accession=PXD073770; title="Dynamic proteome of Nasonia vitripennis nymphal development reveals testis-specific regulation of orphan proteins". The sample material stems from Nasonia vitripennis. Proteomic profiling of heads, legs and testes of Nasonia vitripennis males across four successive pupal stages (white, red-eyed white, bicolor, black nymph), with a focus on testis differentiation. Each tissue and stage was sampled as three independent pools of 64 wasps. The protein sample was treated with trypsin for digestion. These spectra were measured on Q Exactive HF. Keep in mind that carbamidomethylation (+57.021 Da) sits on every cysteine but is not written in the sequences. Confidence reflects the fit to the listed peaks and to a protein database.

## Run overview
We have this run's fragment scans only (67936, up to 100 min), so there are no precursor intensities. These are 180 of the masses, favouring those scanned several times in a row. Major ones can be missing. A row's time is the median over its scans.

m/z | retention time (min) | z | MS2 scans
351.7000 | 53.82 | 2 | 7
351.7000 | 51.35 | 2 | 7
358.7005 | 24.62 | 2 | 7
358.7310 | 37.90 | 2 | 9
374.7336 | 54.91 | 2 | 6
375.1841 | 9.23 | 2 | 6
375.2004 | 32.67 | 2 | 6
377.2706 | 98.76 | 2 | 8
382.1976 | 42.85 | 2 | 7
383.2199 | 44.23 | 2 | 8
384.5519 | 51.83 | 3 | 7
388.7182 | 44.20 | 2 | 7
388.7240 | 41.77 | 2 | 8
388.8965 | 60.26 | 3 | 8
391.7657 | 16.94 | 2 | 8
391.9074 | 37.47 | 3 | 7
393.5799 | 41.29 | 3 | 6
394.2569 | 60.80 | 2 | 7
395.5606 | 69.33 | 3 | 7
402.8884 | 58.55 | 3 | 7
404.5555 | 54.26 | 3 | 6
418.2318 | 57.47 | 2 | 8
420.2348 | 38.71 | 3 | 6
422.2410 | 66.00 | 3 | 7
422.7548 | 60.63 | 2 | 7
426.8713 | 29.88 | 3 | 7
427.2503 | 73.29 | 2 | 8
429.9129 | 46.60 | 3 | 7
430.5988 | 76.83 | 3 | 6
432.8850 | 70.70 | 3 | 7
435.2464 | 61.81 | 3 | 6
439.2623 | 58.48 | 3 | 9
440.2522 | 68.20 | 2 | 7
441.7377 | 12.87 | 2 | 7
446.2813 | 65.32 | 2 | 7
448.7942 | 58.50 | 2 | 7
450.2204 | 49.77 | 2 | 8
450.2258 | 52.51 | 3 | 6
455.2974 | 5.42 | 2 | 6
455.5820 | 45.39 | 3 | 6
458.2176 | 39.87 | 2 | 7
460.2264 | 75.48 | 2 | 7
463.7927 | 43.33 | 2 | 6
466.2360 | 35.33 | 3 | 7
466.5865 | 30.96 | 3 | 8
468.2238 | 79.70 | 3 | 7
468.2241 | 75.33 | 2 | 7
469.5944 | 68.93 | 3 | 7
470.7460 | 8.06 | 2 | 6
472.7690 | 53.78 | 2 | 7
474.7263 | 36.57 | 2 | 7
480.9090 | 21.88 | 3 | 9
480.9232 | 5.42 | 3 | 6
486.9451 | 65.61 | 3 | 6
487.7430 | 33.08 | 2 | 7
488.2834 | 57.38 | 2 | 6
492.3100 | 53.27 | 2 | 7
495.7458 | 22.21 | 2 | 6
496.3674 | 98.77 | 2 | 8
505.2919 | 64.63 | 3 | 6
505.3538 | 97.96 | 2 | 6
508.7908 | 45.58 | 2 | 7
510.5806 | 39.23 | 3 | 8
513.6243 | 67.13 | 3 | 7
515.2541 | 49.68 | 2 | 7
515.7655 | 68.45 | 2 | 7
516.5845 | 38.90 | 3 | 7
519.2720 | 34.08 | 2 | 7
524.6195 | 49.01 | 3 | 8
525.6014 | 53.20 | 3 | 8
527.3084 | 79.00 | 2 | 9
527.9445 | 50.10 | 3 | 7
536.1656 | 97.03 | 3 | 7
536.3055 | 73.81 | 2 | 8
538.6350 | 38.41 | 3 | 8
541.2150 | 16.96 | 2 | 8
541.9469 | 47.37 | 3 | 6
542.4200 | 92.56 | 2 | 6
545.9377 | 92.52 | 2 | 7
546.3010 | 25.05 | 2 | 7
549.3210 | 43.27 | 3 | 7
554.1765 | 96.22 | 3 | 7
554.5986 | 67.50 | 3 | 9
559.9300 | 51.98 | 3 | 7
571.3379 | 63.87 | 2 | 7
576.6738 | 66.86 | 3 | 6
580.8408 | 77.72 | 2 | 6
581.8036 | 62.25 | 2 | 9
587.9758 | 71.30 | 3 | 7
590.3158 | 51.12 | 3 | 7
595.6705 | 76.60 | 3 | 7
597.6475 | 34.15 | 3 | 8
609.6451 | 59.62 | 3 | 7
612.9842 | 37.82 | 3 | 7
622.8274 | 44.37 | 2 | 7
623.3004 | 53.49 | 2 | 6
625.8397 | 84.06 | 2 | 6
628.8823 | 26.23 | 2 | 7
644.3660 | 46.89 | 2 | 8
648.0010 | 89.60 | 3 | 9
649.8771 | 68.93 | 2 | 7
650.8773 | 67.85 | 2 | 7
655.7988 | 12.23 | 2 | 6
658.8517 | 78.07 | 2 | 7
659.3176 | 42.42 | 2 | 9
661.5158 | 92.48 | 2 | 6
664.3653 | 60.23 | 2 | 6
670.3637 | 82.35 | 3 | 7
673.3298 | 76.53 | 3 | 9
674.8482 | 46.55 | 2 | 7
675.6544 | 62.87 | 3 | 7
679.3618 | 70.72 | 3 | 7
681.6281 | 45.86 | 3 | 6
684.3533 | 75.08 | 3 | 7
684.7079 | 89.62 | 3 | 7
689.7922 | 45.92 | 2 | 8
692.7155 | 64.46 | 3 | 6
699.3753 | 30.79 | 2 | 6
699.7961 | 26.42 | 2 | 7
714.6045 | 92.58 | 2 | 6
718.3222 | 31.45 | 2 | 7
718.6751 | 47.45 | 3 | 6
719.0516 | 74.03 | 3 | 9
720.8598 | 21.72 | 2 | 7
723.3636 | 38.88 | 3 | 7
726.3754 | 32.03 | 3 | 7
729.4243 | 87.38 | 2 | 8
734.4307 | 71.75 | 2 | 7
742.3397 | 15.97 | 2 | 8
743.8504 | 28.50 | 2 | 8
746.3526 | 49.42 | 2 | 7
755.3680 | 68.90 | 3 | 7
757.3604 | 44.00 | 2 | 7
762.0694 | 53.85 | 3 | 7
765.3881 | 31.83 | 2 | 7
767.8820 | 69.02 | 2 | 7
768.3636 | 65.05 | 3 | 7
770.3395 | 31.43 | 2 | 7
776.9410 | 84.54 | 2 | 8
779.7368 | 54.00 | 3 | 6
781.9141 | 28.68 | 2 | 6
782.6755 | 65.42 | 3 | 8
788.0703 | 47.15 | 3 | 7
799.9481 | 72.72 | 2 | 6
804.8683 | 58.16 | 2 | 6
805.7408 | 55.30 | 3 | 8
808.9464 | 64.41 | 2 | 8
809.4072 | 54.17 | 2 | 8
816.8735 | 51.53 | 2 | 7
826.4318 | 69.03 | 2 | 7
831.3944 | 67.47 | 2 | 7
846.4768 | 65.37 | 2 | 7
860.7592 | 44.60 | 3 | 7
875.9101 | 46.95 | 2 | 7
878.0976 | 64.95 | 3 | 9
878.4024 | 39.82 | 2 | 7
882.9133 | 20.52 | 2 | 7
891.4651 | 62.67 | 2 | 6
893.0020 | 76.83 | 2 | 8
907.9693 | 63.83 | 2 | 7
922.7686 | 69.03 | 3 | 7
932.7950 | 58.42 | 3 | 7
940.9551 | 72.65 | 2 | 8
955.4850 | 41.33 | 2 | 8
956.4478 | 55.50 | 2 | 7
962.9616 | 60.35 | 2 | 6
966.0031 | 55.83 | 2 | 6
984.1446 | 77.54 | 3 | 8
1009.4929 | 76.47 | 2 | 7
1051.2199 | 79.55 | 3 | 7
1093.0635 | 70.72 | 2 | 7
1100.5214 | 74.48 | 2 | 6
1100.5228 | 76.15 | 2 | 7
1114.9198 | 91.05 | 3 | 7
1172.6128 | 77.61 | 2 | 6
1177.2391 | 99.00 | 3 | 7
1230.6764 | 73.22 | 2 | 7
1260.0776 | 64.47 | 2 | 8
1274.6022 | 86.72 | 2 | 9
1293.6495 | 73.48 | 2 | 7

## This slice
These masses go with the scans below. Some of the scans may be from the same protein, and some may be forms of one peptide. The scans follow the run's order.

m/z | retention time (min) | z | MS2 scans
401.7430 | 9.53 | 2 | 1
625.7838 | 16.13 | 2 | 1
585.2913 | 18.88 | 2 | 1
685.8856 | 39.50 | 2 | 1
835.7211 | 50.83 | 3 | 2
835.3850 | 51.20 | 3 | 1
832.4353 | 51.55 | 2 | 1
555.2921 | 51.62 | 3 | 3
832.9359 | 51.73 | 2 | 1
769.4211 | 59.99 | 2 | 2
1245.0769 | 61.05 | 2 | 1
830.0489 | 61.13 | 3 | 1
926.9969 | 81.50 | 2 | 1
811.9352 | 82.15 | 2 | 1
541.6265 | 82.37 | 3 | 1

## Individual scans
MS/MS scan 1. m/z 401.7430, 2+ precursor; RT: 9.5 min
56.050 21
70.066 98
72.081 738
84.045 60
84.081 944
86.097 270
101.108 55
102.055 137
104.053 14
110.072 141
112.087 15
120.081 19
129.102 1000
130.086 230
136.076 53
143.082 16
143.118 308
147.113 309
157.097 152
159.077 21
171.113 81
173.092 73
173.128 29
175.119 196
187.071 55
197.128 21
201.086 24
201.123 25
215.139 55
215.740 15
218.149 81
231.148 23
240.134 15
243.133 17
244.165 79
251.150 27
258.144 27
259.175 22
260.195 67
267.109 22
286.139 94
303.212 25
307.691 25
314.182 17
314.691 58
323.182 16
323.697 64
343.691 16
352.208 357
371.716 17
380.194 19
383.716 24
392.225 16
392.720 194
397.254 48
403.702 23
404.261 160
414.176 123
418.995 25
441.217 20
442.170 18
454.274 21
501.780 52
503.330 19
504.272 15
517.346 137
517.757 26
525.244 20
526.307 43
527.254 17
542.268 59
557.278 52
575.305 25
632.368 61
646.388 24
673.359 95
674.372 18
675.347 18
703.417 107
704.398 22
Sequence: VGEITKR
Estimated probability: 0.99
From: Paramyosin (A0A7M7HDN5)
Assignments: [(72.081, "imm. V"), (84.045, "imm. E-H2O"), (84.081, "imm. K-NH3"), (86.097, "imm. L/I"), (101.108, "imm. K"), (102.055, "imm. E"), (112.087, "imm. R-NH3"), (129.102, "a2"), (157.097, "b2"), (159.077, "internal GE-CO"), (175.119, "y1"), (187.071, "internal GE"), (197.128, "internal IT-H2O"), (215.139, "internal IT"), (243.133, "internal EI"), (258.144, "a3"), (259.175, "y4^2+"), (286.139, "b3"), (303.212, "y2"), (323.697, "y5^2+"), (343.691, "y6-NH3^2+"), (352.208, "y6^2+"), (404.261, "y3"), (517.346, "y4"), (646.388, "y5")]

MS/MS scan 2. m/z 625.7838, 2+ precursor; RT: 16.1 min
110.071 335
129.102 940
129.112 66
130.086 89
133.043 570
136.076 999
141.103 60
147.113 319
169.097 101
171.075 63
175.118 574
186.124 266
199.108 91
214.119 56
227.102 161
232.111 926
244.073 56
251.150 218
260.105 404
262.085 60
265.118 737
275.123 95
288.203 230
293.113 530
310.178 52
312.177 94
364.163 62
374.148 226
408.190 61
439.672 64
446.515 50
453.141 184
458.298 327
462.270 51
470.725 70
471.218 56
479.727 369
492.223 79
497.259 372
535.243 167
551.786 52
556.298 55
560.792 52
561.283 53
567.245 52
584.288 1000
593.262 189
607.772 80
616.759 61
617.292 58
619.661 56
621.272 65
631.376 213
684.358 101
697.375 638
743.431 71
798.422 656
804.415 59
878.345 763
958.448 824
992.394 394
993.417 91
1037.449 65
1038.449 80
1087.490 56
Sequence: YECTLSGQHR
Estimated probability: 0.99
From: Paramyosin (A0A7M7HDN5)
Assignments: [(110.071, "imm. H"), (129.112, "imm. R"), (133.043, "imm. C(cam)"), (136.076, "imm. Y"), (175.118, "y1"), (244.073, "internal CT-H2O"), (262.085, "internal CT"), (265.118, "a2"), (293.113, "b2"), (312.177, "y2"), (453.141, "b3"), (470.725, "y8-H2O^2+"), (471.218, "y8-NH3^2+"), (479.727, "y8^2+"), (497.259, "y4"), (535.243, "y9-H2O^2+"), (584.288, "y5"), (697.375, "y6"), (798.422, "y7"), (958.448, "y8"), (1087.490, "y9")]

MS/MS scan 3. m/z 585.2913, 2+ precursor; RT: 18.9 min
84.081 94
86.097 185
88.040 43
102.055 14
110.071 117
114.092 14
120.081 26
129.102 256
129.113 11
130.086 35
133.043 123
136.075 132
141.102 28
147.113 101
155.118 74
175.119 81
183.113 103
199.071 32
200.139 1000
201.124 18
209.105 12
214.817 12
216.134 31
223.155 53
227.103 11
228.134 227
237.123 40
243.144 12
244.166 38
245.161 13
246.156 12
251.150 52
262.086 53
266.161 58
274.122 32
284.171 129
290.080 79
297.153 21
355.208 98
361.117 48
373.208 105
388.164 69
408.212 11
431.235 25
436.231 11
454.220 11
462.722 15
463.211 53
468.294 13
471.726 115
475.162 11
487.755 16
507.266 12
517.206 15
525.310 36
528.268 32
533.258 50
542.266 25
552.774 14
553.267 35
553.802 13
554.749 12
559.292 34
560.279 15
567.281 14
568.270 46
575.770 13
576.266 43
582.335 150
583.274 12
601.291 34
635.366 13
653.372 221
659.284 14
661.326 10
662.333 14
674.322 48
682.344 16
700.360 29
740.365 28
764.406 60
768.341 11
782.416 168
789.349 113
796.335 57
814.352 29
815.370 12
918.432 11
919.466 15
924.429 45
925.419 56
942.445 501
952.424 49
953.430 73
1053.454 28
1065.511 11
Sequence: NICEAGGIAHK
Estimated probability: 0.99
From: Very long-chain specific acyl-CoA dehydrogenase, mitochondrial (A0A7M7G2G8)
Assignments: [(84.081, "imm. K-NH3"), (86.097, "imm. L/I"), (102.055, "imm. E"), (110.071, "imm. H"), (129.102, "y1-H2O"), (130.086, "y1-NH3"), (133.043, "imm. C(cam)"), (147.113, "y1"), (200.139, "a2"), (209.105, "internal AH"), (228.134, "b2"), (262.086, "internal CE-CO"), (266.161, "y2-H2O"), (274.122, "internal IC"), (284.171, "y2"), (290.080, "internal CE"), (355.208, "y3"), (361.117, "internal CEA"), (388.164, "b3"), (462.722, "y9-H2O^2+"), (463.211, "y9-NH3^2+"), (468.294, "y4"), (471.726, "y9^2+"), (517.206, "b4"), (525.310, "y5"), (528.268, "y10^2+"), (582.335, "y6"), (653.372, "y7"), (764.406, "y8-H2O"), (782.416, "y8"), (815.370, "b8"), (924.429, "y9-H2O"), (925.419, "y9-NH3"), (942.445, "y9")]
Likely also present: NKGEATVTYDDQNAAR, charge 3, m/z 584.94; its peaks: y1 175.119, b2 243.144, y2 246.156, y4 431.235, y5 559.292, b6 601.291, y6 674.322, b7 700.360, y7 789.349, y9 1053.454

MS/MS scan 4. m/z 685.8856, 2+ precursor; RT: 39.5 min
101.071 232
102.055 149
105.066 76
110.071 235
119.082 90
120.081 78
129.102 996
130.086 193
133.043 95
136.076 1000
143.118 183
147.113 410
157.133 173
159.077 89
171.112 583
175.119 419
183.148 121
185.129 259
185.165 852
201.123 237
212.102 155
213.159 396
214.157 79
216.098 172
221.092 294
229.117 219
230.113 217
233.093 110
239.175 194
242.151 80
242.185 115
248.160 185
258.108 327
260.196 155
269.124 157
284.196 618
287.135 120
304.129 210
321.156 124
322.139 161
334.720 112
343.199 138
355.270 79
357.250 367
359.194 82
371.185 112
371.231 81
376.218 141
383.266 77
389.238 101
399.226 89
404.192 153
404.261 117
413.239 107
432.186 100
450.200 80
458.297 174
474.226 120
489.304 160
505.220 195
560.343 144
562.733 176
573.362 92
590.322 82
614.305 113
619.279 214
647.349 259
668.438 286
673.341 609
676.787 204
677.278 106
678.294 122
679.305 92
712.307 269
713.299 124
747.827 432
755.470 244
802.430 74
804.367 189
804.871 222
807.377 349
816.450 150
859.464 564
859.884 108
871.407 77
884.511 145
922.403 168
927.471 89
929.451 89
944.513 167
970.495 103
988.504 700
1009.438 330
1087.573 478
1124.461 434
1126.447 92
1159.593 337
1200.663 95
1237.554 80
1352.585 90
Sequence: VAIVEGNQALQTK
Estimated probability: 0.99
From: Paramyosin (A0A7M7HDN5)
Assignments: [(101.071, "imm. Q"), (102.055, "imm. E"), (129.102, "y1-H2O"), (130.086, "y1-NH3"), (143.118, "a2"), (147.113, "y1"), (171.112, "b2"), (248.160, "y2"), (284.196, "b3"), (343.199, "internal LQT"), (355.270, "a4"), (359.194, "y3-NH3"), (376.218, "y3"), (383.266, "b4"), (399.226, "internal IVEG"), (413.239, "internal AIVE"), (489.304, "y4"), (560.343, "y5"), (859.464, "y8"), (970.495, "y9-H2O"), (988.504, "y9"), (1087.573, "y10"), (1200.663, "y11")]
Likely also present: YGTQLAADIDSDCGGETKR, charge 3, m/z 686.31; its peaks: y1 175.119, b2 221.092, b3 322.139, y3 404.261, b4 450.200, y5 590.322, y6 647.349, y7 807.377, y8 922.403, y9 1009.438, y10 1124.461, y11 1237.554

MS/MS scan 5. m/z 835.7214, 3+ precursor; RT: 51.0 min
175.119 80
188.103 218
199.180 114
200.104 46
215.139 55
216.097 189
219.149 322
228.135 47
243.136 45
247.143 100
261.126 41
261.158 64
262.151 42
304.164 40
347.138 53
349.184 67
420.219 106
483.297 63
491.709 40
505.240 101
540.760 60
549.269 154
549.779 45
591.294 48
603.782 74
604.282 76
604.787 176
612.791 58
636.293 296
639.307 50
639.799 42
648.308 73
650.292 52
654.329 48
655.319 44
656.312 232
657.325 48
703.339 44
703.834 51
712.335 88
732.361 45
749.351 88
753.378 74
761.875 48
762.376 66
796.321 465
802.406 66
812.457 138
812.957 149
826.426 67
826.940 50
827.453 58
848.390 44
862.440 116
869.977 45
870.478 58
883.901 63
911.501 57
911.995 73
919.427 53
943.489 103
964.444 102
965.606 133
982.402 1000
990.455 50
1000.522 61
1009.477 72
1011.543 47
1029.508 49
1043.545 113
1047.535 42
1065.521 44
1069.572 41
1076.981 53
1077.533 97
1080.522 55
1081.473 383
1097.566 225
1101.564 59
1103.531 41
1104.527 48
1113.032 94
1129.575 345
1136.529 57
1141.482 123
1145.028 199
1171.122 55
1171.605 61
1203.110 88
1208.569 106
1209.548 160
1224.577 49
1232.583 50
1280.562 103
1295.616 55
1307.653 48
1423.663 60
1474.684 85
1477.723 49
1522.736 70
Sequence: NTPSAQHEVLM[+15.9949]AQVWCSEASSR at M+1
Estimated probability: 0.99
From: Very long-chain specific acyl-CoA dehydrogenase, mitochondrial (A0A7M7G2G8)
Assignments: [(175.119, "y1"), (188.103, "a2"), (200.104, "internal AQ"), (216.097, "b2"), (228.135, "internal QV"), (261.126, "internal LM[+15.9949]"), (262.151, "y2"), (347.138, "internal M[+15.9949]AQ"), (349.184, "y3"), (420.219, "y4"), (491.709, "y8^2+"), (549.269, "y5"), (603.782, "b11-H2O^2+"), (604.282, "b11-NH3^2+"), (604.787, "b11-NH3^2+ isotope"), (612.791, "b11^2+"), (636.293, "y6"), (639.307, "b12-H2O^2+"), (639.799, "b12-NH3^2+"), (648.308, "b12^2+"), (650.292, "internal PSAQHE"), (703.339, "b13-H2O^2+"), (703.834, "b13-NH3^2+"), (712.335, "b13^2+"), (761.875, "b14^2+"), (762.376, "b14^2+ isotope"), (796.321, "y7"), (964.444, "b9"), (982.402, "y8"), (1077.533, "b10"), (1081.473, "y9"), (1113.032, "y20-CH4SO^2+"), (1136.529, "y20-NH3^2+"), (1145.028, "y20^2+"), (1209.548, "y10"), (1224.577, "b11"), (1280.562, "y11"), (1295.616, "b12"), (1423.663, "b13"), (1522.736, "b14")]

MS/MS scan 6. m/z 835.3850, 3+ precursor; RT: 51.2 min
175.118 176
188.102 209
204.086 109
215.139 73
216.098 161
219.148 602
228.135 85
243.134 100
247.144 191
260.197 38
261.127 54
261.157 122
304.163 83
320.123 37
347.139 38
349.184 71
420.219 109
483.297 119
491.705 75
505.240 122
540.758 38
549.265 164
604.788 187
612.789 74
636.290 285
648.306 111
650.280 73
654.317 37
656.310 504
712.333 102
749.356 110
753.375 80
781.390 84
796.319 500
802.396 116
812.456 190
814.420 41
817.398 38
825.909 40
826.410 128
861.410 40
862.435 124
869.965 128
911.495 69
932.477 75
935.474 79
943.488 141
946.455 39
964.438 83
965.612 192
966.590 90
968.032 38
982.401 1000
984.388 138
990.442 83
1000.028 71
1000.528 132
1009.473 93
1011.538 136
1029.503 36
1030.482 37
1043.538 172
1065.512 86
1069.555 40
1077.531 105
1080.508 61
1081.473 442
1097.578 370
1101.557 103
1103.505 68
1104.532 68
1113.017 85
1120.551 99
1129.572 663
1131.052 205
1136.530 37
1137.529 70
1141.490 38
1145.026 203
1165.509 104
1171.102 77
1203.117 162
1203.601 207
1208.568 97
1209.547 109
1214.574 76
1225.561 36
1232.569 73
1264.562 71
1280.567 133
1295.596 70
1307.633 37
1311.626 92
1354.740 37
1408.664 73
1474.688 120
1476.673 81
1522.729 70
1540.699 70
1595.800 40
Sequence: NTPSAQHEVLM[+15.9949]AQVWCSEASSR
Estimated probability: 0.99
From: Very long-chain specific acyl-CoA dehydrogenase, mitochondrial (A0A7M7G2G8)
Assignments: [(175.118, "y1"), (188.102, "a2"), (216.098, "b2"), (347.139, "internal M[+15.9949]AQ"), (349.184, "y3"), (420.219, "y4"), (491.705, "y8^2+"), (549.265, "y5"), (612.789, "b11^2+"), (636.290, "y6"), (648.306, "b12^2+"), (712.333, "b13^2+"), (796.319, "y7"), (964.438, "b9"), (982.401, "y8"), (1077.531, "b10"), (1081.473, "y9"), (1113.017, "y20-CH4SO^2+"), (1145.026, "y20^2+"), (1165.509, "b21^2+"), (1209.547, "y10"), (1280.567, "y11"), (1295.596, "b12"), (1522.729, "b14"), (1540.699, "y13")]

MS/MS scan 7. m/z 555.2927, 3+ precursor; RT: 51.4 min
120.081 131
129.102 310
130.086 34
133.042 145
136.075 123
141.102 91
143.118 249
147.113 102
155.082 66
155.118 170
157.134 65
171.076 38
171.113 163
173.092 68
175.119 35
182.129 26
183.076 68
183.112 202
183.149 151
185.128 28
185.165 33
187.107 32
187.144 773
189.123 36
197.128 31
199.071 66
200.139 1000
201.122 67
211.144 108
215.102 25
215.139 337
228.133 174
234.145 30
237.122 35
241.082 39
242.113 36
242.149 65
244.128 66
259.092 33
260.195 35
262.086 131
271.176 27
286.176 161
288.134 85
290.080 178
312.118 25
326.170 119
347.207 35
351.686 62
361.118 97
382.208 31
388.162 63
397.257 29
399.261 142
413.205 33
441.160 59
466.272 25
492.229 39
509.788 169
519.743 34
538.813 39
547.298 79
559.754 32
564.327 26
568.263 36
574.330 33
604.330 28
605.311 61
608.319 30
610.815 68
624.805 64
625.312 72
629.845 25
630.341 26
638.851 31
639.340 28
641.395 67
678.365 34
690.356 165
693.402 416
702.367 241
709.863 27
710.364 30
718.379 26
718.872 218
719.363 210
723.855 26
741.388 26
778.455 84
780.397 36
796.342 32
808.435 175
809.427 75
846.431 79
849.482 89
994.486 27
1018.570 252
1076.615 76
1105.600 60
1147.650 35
Relative to scan 3, this peptide measures about 494.29 Da heavier. Shared peaks include scan 3's b2 and b3. Shifted by that mass: that scan's y1 to 641.395 (y6 here), y2 to 778.455 (y7 here), y3 to 849.482 (y8 here), y6 to 1076.615 (y11 here), y7 to 1147.650 (y12 here).
Sequence: NICEAGGIAHKNPLGI
Estimated probability: 0.99
From: Very long-chain specific acyl-CoA dehydrogenase, mitochondrial (A0A7M7G2G8)
Assignments: [(133.042, "imm. C(cam)"), (171.113, "y2-H2O"), (189.123, "y2"), (200.139, "a2"), (228.133, "b2"), (242.149, "internal GIA"), (361.118, "internal CEA"), (382.208, "internal NPLG"), (388.162, "b3"), (399.261, "y4"), (538.813, "y11^2+"), (574.330, "y12^2+"), (629.845, "y13-H2O^2+"), (630.341, "y13-NH3^2+"), (638.851, "y13^2+"), (641.395, "y6"), (709.863, "y14-H2O^2+"), (710.364, "y14-NH3^2+"), (718.872, "y14^2+"), (778.455, "y7"), (849.482, "y8"), (1076.615, "y11"), (1147.650, "y12")]
Likely also present: TLAVATSPIDPAQHLK, charge 3, m/z 554.65; its peaks: y1 147.113, b2 215.139, y2 260.195, b3 286.176, y3 397.257, y6 693.402, y9 1018.570, y10 1105.600

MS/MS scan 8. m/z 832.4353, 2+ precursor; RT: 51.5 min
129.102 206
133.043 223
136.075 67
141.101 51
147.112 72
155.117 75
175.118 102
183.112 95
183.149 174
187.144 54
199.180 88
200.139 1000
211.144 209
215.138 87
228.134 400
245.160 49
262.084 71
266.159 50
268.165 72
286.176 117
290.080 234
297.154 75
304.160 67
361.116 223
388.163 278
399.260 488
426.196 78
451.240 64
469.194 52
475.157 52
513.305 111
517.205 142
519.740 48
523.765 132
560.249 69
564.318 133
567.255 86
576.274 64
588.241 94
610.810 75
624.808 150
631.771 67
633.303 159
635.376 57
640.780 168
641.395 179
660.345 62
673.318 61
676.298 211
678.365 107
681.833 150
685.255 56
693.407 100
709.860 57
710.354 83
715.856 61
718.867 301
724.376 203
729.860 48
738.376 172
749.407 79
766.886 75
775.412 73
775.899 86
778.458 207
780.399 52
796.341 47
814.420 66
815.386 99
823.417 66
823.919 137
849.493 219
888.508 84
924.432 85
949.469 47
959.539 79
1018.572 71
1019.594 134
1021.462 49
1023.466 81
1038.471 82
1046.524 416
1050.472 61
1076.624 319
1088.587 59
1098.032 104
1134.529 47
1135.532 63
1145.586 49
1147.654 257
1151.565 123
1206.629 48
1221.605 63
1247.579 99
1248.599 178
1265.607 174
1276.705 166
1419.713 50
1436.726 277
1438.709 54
The same neutral mass as scan 7, at another charge and at about the same time. Shared peaks include scan 7's b3, y4, y6, y7, y8, y11, y12 and y14^2+.
Sequence: NICEAGGIAHKNPLGI
Estimated probability: 0.99
From: Very long-chain specific acyl-CoA dehydrogenase, mitochondrial (A0A7M7G2G8)
Assignments: [(133.043, "imm. C(cam)"), (183.149, "internal PL-CO"), (200.139, "a2"), (211.144, "internal PL"), (228.134, "b2"), (262.084, "internal CE-CO"), (266.159, "internal HK"), (268.165, "internal PLG"), (290.080, "internal CE"), (361.116, "internal CEA"), (388.163, "b3"), (399.260, "y4"), (451.240, "internal AHKN"), (513.305, "y5"), (517.205, "b4"), (560.249, "a5"), (576.274, "b11^2+"), (588.241, "b5"), (633.303, "b12^2+"), (641.395, "y6"), (673.318, "b13-NH3^2+"), (681.833, "b13^2+"), (685.255, "b7-NH3"), (709.860, "y14-H2O^2+"), (710.354, "y14-NH3^2+"), (718.867, "y14^2+"), (729.860, "b14-NH3^2+"), (738.376, "b14^2+"), (766.886, "b15^2+"), (775.412, "y15^2+"), (778.458, "y7"), (823.417, "parent-H2O^2+"), (823.919, "parent-NH3^2+"), (849.493, "y8"), (1019.594, "y10"), (1023.466, "b10"), (1076.624, "y11"), (1134.529, "b11-NH3"), (1135.532, "b11-NH3 isotope"), (1147.654, "y12"), (1151.565, "b11"), (1247.579, "b12-H2O"), (1248.599, "b12-NH3"), (1265.607, "b12"), (1276.705, "y13"), (1419.713, "y14-NH3"), (1436.726, "y14")]
Likely also present: SVEM[+15.9949]HHEALTEAVPGDNVGFNVK, charge 3, m/z 832.73; its peaks: y1 147.112, y9 949.469, y10 1046.524, b9 1050.472, y11 1145.586

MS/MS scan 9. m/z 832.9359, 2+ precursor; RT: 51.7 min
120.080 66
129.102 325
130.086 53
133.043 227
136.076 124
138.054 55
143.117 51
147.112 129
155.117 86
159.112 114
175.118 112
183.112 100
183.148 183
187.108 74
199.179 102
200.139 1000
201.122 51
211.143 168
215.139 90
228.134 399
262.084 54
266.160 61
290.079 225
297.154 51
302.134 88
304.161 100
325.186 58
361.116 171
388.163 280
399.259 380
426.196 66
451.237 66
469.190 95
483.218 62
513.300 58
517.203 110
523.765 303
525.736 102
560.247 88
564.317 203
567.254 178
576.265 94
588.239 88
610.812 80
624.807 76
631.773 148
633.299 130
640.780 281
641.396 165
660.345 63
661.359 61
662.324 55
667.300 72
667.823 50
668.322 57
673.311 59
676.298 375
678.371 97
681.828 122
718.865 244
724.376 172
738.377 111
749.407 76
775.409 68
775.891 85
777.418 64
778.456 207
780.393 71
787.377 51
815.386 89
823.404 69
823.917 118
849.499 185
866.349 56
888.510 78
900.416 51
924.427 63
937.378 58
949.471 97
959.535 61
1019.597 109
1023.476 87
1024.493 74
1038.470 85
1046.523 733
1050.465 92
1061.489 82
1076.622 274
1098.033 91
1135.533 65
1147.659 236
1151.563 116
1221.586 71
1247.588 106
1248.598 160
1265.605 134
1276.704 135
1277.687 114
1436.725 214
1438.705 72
Sequence: NICEAGGIAHKNPLGI at M+1
Estimated probability: 0.99
From: Very long-chain specific acyl-CoA dehydrogenase, mitochondrial (A0A7M7G2G8)
Assignments: [(133.043, "imm. C(cam)"), (200.139, "a2"), (228.134, "b2"), (325.186, "internal NPL"), (361.116, "internal CEA"), (388.163, "b3"), (399.259, "y4"), (451.237, "internal AHKN"), (513.300, "y5"), (517.203, "b4"), (560.247, "a5"), (588.239, "b5"), (633.299, "b12^2+"), (641.396, "y6"), (673.311, "b13-NH3^2+"), (681.828, "b13^2+"), (718.865, "y14^2+"), (738.377, "b14^2+"), (775.409, "y15^2+"), (778.456, "y7"), (787.377, "a8"), (815.386, "b8"), (823.917, "parent-NH3^2+"), (849.499, "y8"), (1019.597, "y10"), (1023.476, "b10"), (1076.622, "y11"), (1147.659, "y12"), (1151.563, "b11"), (1247.588, "b12-H2O"), (1248.598, "b12-NH3"), (1265.605, "b12"), (1276.704, "y13"), (1436.725, "y14")]

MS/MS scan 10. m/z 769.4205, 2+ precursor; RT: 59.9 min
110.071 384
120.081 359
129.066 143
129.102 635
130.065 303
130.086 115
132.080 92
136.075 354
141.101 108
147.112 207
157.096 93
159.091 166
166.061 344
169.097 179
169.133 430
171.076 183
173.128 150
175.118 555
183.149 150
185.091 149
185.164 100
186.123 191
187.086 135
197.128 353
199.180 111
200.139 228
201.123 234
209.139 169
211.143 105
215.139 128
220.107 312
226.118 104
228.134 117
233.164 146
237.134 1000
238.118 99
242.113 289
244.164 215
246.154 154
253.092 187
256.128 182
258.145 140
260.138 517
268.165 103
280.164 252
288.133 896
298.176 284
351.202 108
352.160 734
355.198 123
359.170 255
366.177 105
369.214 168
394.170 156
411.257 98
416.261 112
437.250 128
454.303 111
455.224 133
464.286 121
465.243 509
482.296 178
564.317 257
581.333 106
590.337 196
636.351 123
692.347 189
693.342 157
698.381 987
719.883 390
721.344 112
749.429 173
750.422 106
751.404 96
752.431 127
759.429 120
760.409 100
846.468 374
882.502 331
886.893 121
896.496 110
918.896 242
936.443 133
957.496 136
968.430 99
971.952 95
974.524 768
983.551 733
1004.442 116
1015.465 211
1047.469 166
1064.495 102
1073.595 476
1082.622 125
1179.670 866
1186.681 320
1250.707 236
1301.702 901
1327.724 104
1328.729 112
Sequence: VHDLVQSTLEQIR
Estimated probability: 0.99
From: Paramyosin (A0A7M7HDN5)
Assignments: [(110.071, "imm. H"), (175.118, "y1"), (209.139, "a2"), (237.134, "b2"), (352.160, "b3"), (366.177, "internal HDL"), (416.261, "y3"), (437.250, "a4"), (465.243, "b4"), (564.317, "b5"), (719.883, "y12^2+"), (759.429, "y6"), (760.409, "parent-H2O^2+"), (846.468, "y7"), (957.496, "y8-NH3"), (974.524, "y8"), (1073.595, "y9"), (1186.681, "y10"), (1301.702, "y11")]
Likely also present: TWAPVTIAPTAGQPK, charge 2, m/z 769.42; its peaks: y1 147.112, y2 244.164, b2 288.133, b3 359.170, y7 698.381, y9 882.502, y10 983.551, y11 1082.622, y12 1179.670, y13 1250.707

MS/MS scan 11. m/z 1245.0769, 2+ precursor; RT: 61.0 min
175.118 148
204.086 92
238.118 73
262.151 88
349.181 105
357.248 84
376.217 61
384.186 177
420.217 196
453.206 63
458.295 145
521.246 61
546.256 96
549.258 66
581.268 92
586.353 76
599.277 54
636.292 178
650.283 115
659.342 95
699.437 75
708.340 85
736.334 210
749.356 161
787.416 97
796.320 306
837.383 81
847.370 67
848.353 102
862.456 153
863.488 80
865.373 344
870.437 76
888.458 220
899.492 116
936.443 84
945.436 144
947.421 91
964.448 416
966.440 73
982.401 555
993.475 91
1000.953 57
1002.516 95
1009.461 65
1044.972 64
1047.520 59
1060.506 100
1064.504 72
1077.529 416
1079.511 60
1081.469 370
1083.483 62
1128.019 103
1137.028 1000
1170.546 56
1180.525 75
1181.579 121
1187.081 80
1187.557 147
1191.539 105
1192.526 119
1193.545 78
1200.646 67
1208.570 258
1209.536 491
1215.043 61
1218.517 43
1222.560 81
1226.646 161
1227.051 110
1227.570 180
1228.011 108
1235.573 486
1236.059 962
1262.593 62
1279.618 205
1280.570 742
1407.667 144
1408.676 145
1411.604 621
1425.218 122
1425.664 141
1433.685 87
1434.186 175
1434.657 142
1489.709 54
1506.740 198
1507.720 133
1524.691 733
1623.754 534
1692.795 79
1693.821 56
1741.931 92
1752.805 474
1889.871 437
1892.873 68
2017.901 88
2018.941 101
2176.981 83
Sequence: NTPSAQHEVLMAQVWCSEASSR at M+1
Estimated probability: 0.99
From: Very long-chain specific acyl-CoA dehydrogenase, mitochondrial (A0A7M7G2G8)
Assignments: [(175.118, "y1"), (262.151, "y2"), (349.181, "y3"), (384.186, "internal PSAQ"), (420.217, "y4"), (453.206, "b5-H2O"), (521.246, "internal PSAQH"), (549.258, "y5"), (581.268, "b6-H2O"), (599.277, "b6"), (636.292, "y6"), (650.283, "internal PSAQHE"), (708.340, "a7"), (736.334, "b7"), (796.320, "y7"), (837.383, "a8"), (847.370, "b8-H2O"), (848.353, "b8-NH3"), (865.373, "b8"), (936.443, "y16-H2O^2+"), (945.436, "y16^2+"), (947.421, "b9-NH3"), (964.448, "b9"), (982.401, "y8"), (1000.953, "y17-NH3^2+"), (1009.461, "y17^2+"), (1044.972, "y18^2+"), (1060.506, "b10-NH3"), (1077.529, "b10"), (1081.469, "y9"), (1128.019, "y20-H2O^2+"), (1137.028, "y20^2+"), (1187.557, "y21^2+"), (1191.539, "b11-NH3"), (1208.570, "b11"), (1209.536, "y10"), (1235.573, "parent-H2O^2+"), (1236.059, "parent-NH3^2+"), (1262.593, "b12-NH3"), (1279.618, "b12"), (1280.570, "y11"), (1407.667, "b13"), (1408.676, "b13 isotope"), (1411.604, "y12"), (1489.709, "b14-NH3"), (1506.740, "b14"), (1524.691, "y13"), (1623.754, "y14"), (1692.795, "b15"), (1752.805, "y15"), (1889.871, "y16"), (2017.901, "y17")]

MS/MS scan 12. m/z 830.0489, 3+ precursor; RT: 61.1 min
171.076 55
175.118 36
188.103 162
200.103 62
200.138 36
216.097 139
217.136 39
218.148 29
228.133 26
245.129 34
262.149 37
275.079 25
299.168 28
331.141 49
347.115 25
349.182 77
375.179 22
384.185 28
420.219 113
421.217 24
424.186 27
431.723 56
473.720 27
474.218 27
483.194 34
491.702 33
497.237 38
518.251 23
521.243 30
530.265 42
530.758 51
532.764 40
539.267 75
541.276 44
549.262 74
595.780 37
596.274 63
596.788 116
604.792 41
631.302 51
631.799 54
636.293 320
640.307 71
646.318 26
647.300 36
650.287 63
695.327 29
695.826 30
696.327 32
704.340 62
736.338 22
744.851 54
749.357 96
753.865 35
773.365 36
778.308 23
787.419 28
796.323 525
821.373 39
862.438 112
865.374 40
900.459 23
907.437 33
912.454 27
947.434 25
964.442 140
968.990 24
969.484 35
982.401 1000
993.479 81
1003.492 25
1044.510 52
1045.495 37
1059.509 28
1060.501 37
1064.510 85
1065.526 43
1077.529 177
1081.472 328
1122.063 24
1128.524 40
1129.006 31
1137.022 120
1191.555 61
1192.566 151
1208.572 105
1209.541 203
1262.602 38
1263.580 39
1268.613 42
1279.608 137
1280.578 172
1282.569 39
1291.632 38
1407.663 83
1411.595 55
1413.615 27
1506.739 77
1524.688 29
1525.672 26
Relative to scan 6, this peptide measures about 16.01 Da lighter. The peaks in common include scan 6's y5, y6, y7, y8, y8^2+, y9, y10 and y11. Shifted by that mass, divided by the ion's charge: that scan's b11^2+ to 604.792, b12 to 1279.608, b12^2+ to 640.307, b13^2+ to 704.340, b14 to 1506.739.
Sequence: NTPSAQHEVLMAQVWCSEASSR
Estimated probability: 0.99
From: Very long-chain specific acyl-CoA dehydrogenase, mitochondrial (A0A7M7G2G8)
Assignments: [(175.118, "y1"), (188.103, "a2"), (200.103, "internal AQ"), (200.138, "internal QV-CO"), (216.097, "b2"), (228.133, "internal QV"), (262.149, "y2"), (299.168, "internal AQV"), (331.141, "internal MAQ"), (347.115, "internal WC"), (349.182, "y3"), (384.185, "internal PSAQ"), (420.219, "y4"), (424.186, "b8-H2O^2+"), (473.720, "b9-H2O^2+"), (474.218, "b9-NH3^2+"), (483.194, "y8-NH3^2+"), (491.702, "y8^2+"), (521.243, "internal PSAQH"), (530.265, "b10-H2O^2+"), (530.758, "b10-NH3^2+"), (539.267, "b10^2+"), (549.262, "y5"), (595.780, "b11-H2O^2+"), (596.274, "b11-NH3^2+"), (604.792, "b11^2+"), (631.302, "b12-H2O^2+"), (631.799, "b12-NH3^2+"), (636.293, "y6"), (640.307, "b12^2+"), (650.287, "internal PSAQHE"), (695.327, "b13-H2O^2+"), (695.826, "b13-NH3^2+"), (696.327, "b13-NH3^2+ isotope"), (704.340, "b13^2+"), (736.338, "b7"), (753.865, "b14^2+"), (778.308, "y7-H2O"), (796.323, "y7"), (865.374, "b8"), (964.442, "b9"), (982.401, "y8"), (1059.509, "b10-H2O"), (1060.501, "b10-NH3"), (1077.529, "b10"), (1081.472, "y9"), (1137.022, "y20^2+"), (1191.555, "b11-NH3"), (1208.572, "b11"), (1209.541, "y10"), (1279.608, "b12"), (1280.578, "y11"), (1407.663, "b13"), (1411.595, "y12"), (1506.739, "b14"), (1524.688, "y13")]

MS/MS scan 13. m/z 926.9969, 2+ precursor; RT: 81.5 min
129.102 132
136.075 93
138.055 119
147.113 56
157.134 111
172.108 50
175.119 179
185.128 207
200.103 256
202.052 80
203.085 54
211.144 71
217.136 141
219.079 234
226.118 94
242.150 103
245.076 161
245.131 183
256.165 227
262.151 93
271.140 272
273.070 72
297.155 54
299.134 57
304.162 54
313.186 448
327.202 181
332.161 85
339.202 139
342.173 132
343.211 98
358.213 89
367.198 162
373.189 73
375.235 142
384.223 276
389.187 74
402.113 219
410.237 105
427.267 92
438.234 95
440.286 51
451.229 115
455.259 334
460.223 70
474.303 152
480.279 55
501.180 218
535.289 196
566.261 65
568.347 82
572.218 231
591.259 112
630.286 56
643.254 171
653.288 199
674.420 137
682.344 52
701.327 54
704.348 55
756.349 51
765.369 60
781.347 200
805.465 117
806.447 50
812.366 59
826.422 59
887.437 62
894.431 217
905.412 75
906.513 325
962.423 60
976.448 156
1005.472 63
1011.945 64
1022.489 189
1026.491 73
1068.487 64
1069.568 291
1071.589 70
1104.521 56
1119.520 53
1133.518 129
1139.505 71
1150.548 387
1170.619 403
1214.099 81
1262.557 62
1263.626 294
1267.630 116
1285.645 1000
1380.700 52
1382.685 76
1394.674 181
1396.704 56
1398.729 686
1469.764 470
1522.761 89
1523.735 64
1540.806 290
Sequence: LAQAAIDTYTMTVVLSR
Estimated probability: 0.99
From: Very long-chain specific acyl-CoA dehydrogenase, mitochondrial (A0A7M7G2G8)
Assignments: [(136.075, "imm. Y"), (157.134, "a2"), (172.108, "internal AQ-CO"), (175.119, "y1"), (185.128, "b2"), (200.103, "internal AQ"), (256.165, "internal AAI"), (262.151, "y2"), (271.140, "internal AQA"), (313.186, "b3"), (367.198, "b4-NH3"), (375.235, "y3"), (384.223, "b4"), (427.267, "a5"), (438.234, "b5-NH3"), (455.259, "b5"), (474.303, "y4"), (535.289, "y9^2+"), (568.347, "b6"), (674.420, "y6"), (805.465, "y7"), (826.422, "y15-NH3^2+"), (906.513, "y8"), (1069.568, "y9"), (1170.619, "y10"), (1267.630, "y11-H2O"), (1285.645, "y11"), (1398.729, "y12"), (1469.764, "y13"), (1540.806, "y14")]
Likely also present: AM[+15.9949]LQMIQQLQSDFER, charge 2, m/z 927.45; its peaks: b2 219.079, y2 304.162, b3 332.161, y3 451.229, b4 460.223, b5 591.259, y5 653.288, b6 704.348, y6 781.347, y7 894.431, y8 1022.489, y9 1150.548, y10 1263.626, y11 1394.674

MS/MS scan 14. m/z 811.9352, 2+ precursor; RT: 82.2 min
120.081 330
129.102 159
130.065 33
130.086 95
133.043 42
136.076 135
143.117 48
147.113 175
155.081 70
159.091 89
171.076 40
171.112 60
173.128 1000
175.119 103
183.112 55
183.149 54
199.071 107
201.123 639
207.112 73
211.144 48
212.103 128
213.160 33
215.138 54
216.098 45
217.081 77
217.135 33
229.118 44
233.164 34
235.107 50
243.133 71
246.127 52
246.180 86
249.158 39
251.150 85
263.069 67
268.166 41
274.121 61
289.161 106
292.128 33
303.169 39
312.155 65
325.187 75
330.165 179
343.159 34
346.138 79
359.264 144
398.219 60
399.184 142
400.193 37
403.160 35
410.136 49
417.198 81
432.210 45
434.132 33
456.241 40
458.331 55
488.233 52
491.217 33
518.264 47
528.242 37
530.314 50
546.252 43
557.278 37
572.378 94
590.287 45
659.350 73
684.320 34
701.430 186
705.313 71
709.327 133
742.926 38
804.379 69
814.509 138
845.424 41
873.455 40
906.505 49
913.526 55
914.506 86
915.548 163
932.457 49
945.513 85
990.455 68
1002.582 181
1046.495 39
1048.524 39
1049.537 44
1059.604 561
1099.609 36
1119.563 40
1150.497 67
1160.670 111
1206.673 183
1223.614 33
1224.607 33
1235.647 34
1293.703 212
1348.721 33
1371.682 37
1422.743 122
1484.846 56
Sequence: SIESFGSTIENVLVK
Estimated probability: 0.99
From: Very long-chain specific acyl-CoA dehydrogenase, mitochondrial (A0A7M7G2G8)
Assignments: [(120.081, "imm. F"), (129.102, "y1-H2O"), (130.086, "y1-NH3"), (147.113, "y1"), (173.128, "a2"), (183.112, "b2-H2O"), (199.071, "internal ES-H2O"), (201.123, "b2"), (207.112, "internal SF-CO"), (213.160, "internal VL"), (215.138, "internal TI"), (217.081, "internal ES"), (235.107, "internal SF"), (243.133, "internal IE"), (246.180, "y2"), (292.128, "internal SFG"), (312.155, "b3-H2O"), (330.165, "b3"), (343.159, "internal ENV"), (359.264, "y3"), (399.184, "b4-H2O"), (417.198, "b4"), (458.331, "y4"), (546.252, "b5-H2O"), (572.378, "y5"), (814.509, "y7"), (915.548, "y8"), (1002.582, "y9"), (1059.604, "y10"), (1206.673, "y11"), (1293.703, "y12"), (1422.743, "y13")]

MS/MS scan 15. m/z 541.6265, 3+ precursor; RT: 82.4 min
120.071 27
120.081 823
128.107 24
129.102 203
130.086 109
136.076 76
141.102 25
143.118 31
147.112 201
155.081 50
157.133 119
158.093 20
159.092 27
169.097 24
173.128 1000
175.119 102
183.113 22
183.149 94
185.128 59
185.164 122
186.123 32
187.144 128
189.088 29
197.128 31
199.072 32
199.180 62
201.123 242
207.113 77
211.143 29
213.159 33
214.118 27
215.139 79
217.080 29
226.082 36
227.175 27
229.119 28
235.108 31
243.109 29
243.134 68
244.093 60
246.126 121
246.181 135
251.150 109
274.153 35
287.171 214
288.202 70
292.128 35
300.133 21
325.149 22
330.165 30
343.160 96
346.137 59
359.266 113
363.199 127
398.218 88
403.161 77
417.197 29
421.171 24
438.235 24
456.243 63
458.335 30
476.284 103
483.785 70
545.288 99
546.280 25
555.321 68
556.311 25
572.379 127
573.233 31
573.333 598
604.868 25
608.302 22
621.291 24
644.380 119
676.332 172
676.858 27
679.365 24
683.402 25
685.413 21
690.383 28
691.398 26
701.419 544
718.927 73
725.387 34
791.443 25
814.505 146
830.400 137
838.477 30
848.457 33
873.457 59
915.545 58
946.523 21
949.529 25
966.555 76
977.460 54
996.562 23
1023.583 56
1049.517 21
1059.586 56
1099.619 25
Same neutral mass as scan 14, in a different charge state and at about the same time. Shared peaks include that scan's b4, y1, y2, y3, y4, y5, y7 and y8.
Sequence: SIESFGSTIENVLVK
Estimated probability: 0.99
From: Very long-chain specific acyl-CoA dehydrogenase, mitochondrial (A0A7M7G2G8)
Assignments: [(120.081, "imm. F"), (129.102, "y1-H2O"), (130.086, "y1-NH3"), (147.112, "y1"), (173.128, "a2"), (183.113, "b2-H2O"), (185.164, "internal VL-CO"), (186.123, "internal NV-CO"), (187.144, "internal TI-CO"), (189.088, "internal ST"), (197.128, "internal TI-H2O"), (199.072, "internal ES-H2O"), (201.123, "b2"), (207.113, "internal SF-CO"), (213.159, "internal VL"), (214.118, "internal NV"), (215.139, "internal TI"), (217.080, "internal ES"), (226.082, "internal EN-H2O"), (235.108, "internal SF"), (243.134, "internal IE"), (244.093, "internal EN"), (246.181, "y2"), (292.128, "internal SFG"), (325.149, "internal ENV-H2O"), (330.165, "b3"), (343.160, "internal ENV"), (359.266, "y3"), (417.197, "b4"), (421.171, "internal ESFG"), (456.243, "internal IENV"), (458.335, "y4"), (572.379, "y5"), (621.291, "b6"), (683.402, "y6-H2O"), (701.419, "y6"), (814.505, "y7"), (915.545, "y8")]

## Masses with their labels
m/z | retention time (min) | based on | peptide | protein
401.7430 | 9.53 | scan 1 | VGEITKR | Paramyosin (A0A7M7HDN5)
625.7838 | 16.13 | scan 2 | YECTLSGQHR | Paramyosin (A0A7M7HDN5)
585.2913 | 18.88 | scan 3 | NICEAGGIAHK | Very long-chain specific acyl-CoA dehydrogenase, mitochondrial (A0A7M7G2G8)
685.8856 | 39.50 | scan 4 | VAIVEGNQALQTK | Paramyosin (A0A7M7HDN5)
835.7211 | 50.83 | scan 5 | NTPSAQHEVLM[+15.9949]AQVWCSEASSR at M+1 | Very long-chain specific acyl-CoA dehydrogenase, mitochondrial (A0A7M7G2G8)
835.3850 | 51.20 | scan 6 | NTPSAQHEVLM[+15.9949]AQVWCSEASSR | Very long-chain specific acyl-CoA dehydrogenase, mitochondrial (A0A7M7G2G8)
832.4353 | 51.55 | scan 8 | NICEAGGIAHKNPLGI | Very long-chain specific acyl-CoA dehydrogenase, mitochondrial (A0A7M7G2G8)
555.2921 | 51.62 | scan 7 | NICEAGGIAHKNPLGI | Very long-chain specific acyl-CoA dehydrogenase, mitochondrial (A0A7M7G2G8)
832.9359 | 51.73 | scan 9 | NICEAGGIAHKNPLGI at M+1 | Very long-chain specific acyl-CoA dehydrogenase, mitochondrial (A0A7M7G2G8)
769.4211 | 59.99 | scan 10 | VHDLVQSTLEQIR | Paramyosin (A0A7M7HDN5)
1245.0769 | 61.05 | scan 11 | NTPSAQHEVLMAQVWCSEASSR at M+1 | Very long-chain specific acyl-CoA dehydrogenase, mitochondrial (A0A7M7G2G8)
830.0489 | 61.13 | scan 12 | NTPSAQHEVLMAQVWCSEASSR | Very long-chain specific acyl-CoA dehydrogenase, mitochondrial (A0A7M7G2G8)
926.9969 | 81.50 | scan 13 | LAQAAIDTYTMTVVLSR | Very long-chain specific acyl-CoA dehydrogenase, mitochondrial (A0A7M7G2G8)
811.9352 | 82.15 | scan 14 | SIESFGSTIENVLVK | Very long-chain specific acyl-CoA dehydrogenase, mitochondrial (A0A7M7G2G8)
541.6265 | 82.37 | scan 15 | SIESFGSTIENVLVK | Very long-chain specific acyl-CoA dehydrogenase, mitochondrial (A0A7M7G2G8)

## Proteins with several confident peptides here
- Scans 1, 2, 4 and 10: 4 peptides of Paramyosin (A0A7M7HDN5). These scans cover residues 228-237, 250-262, 290-302 and 457-463 of its 535 residues.
- Scans 3, 5, 6, 7, 8, 9, 11, 12, 13, 14 and 15: 5 peptides of Very long-chain specific acyl-CoA dehydrogenase, mitochondrial (A0A7M7G2G8). These scans cover residues 518-532, 547-563, 571-592 and 618-633 of its 633 residues.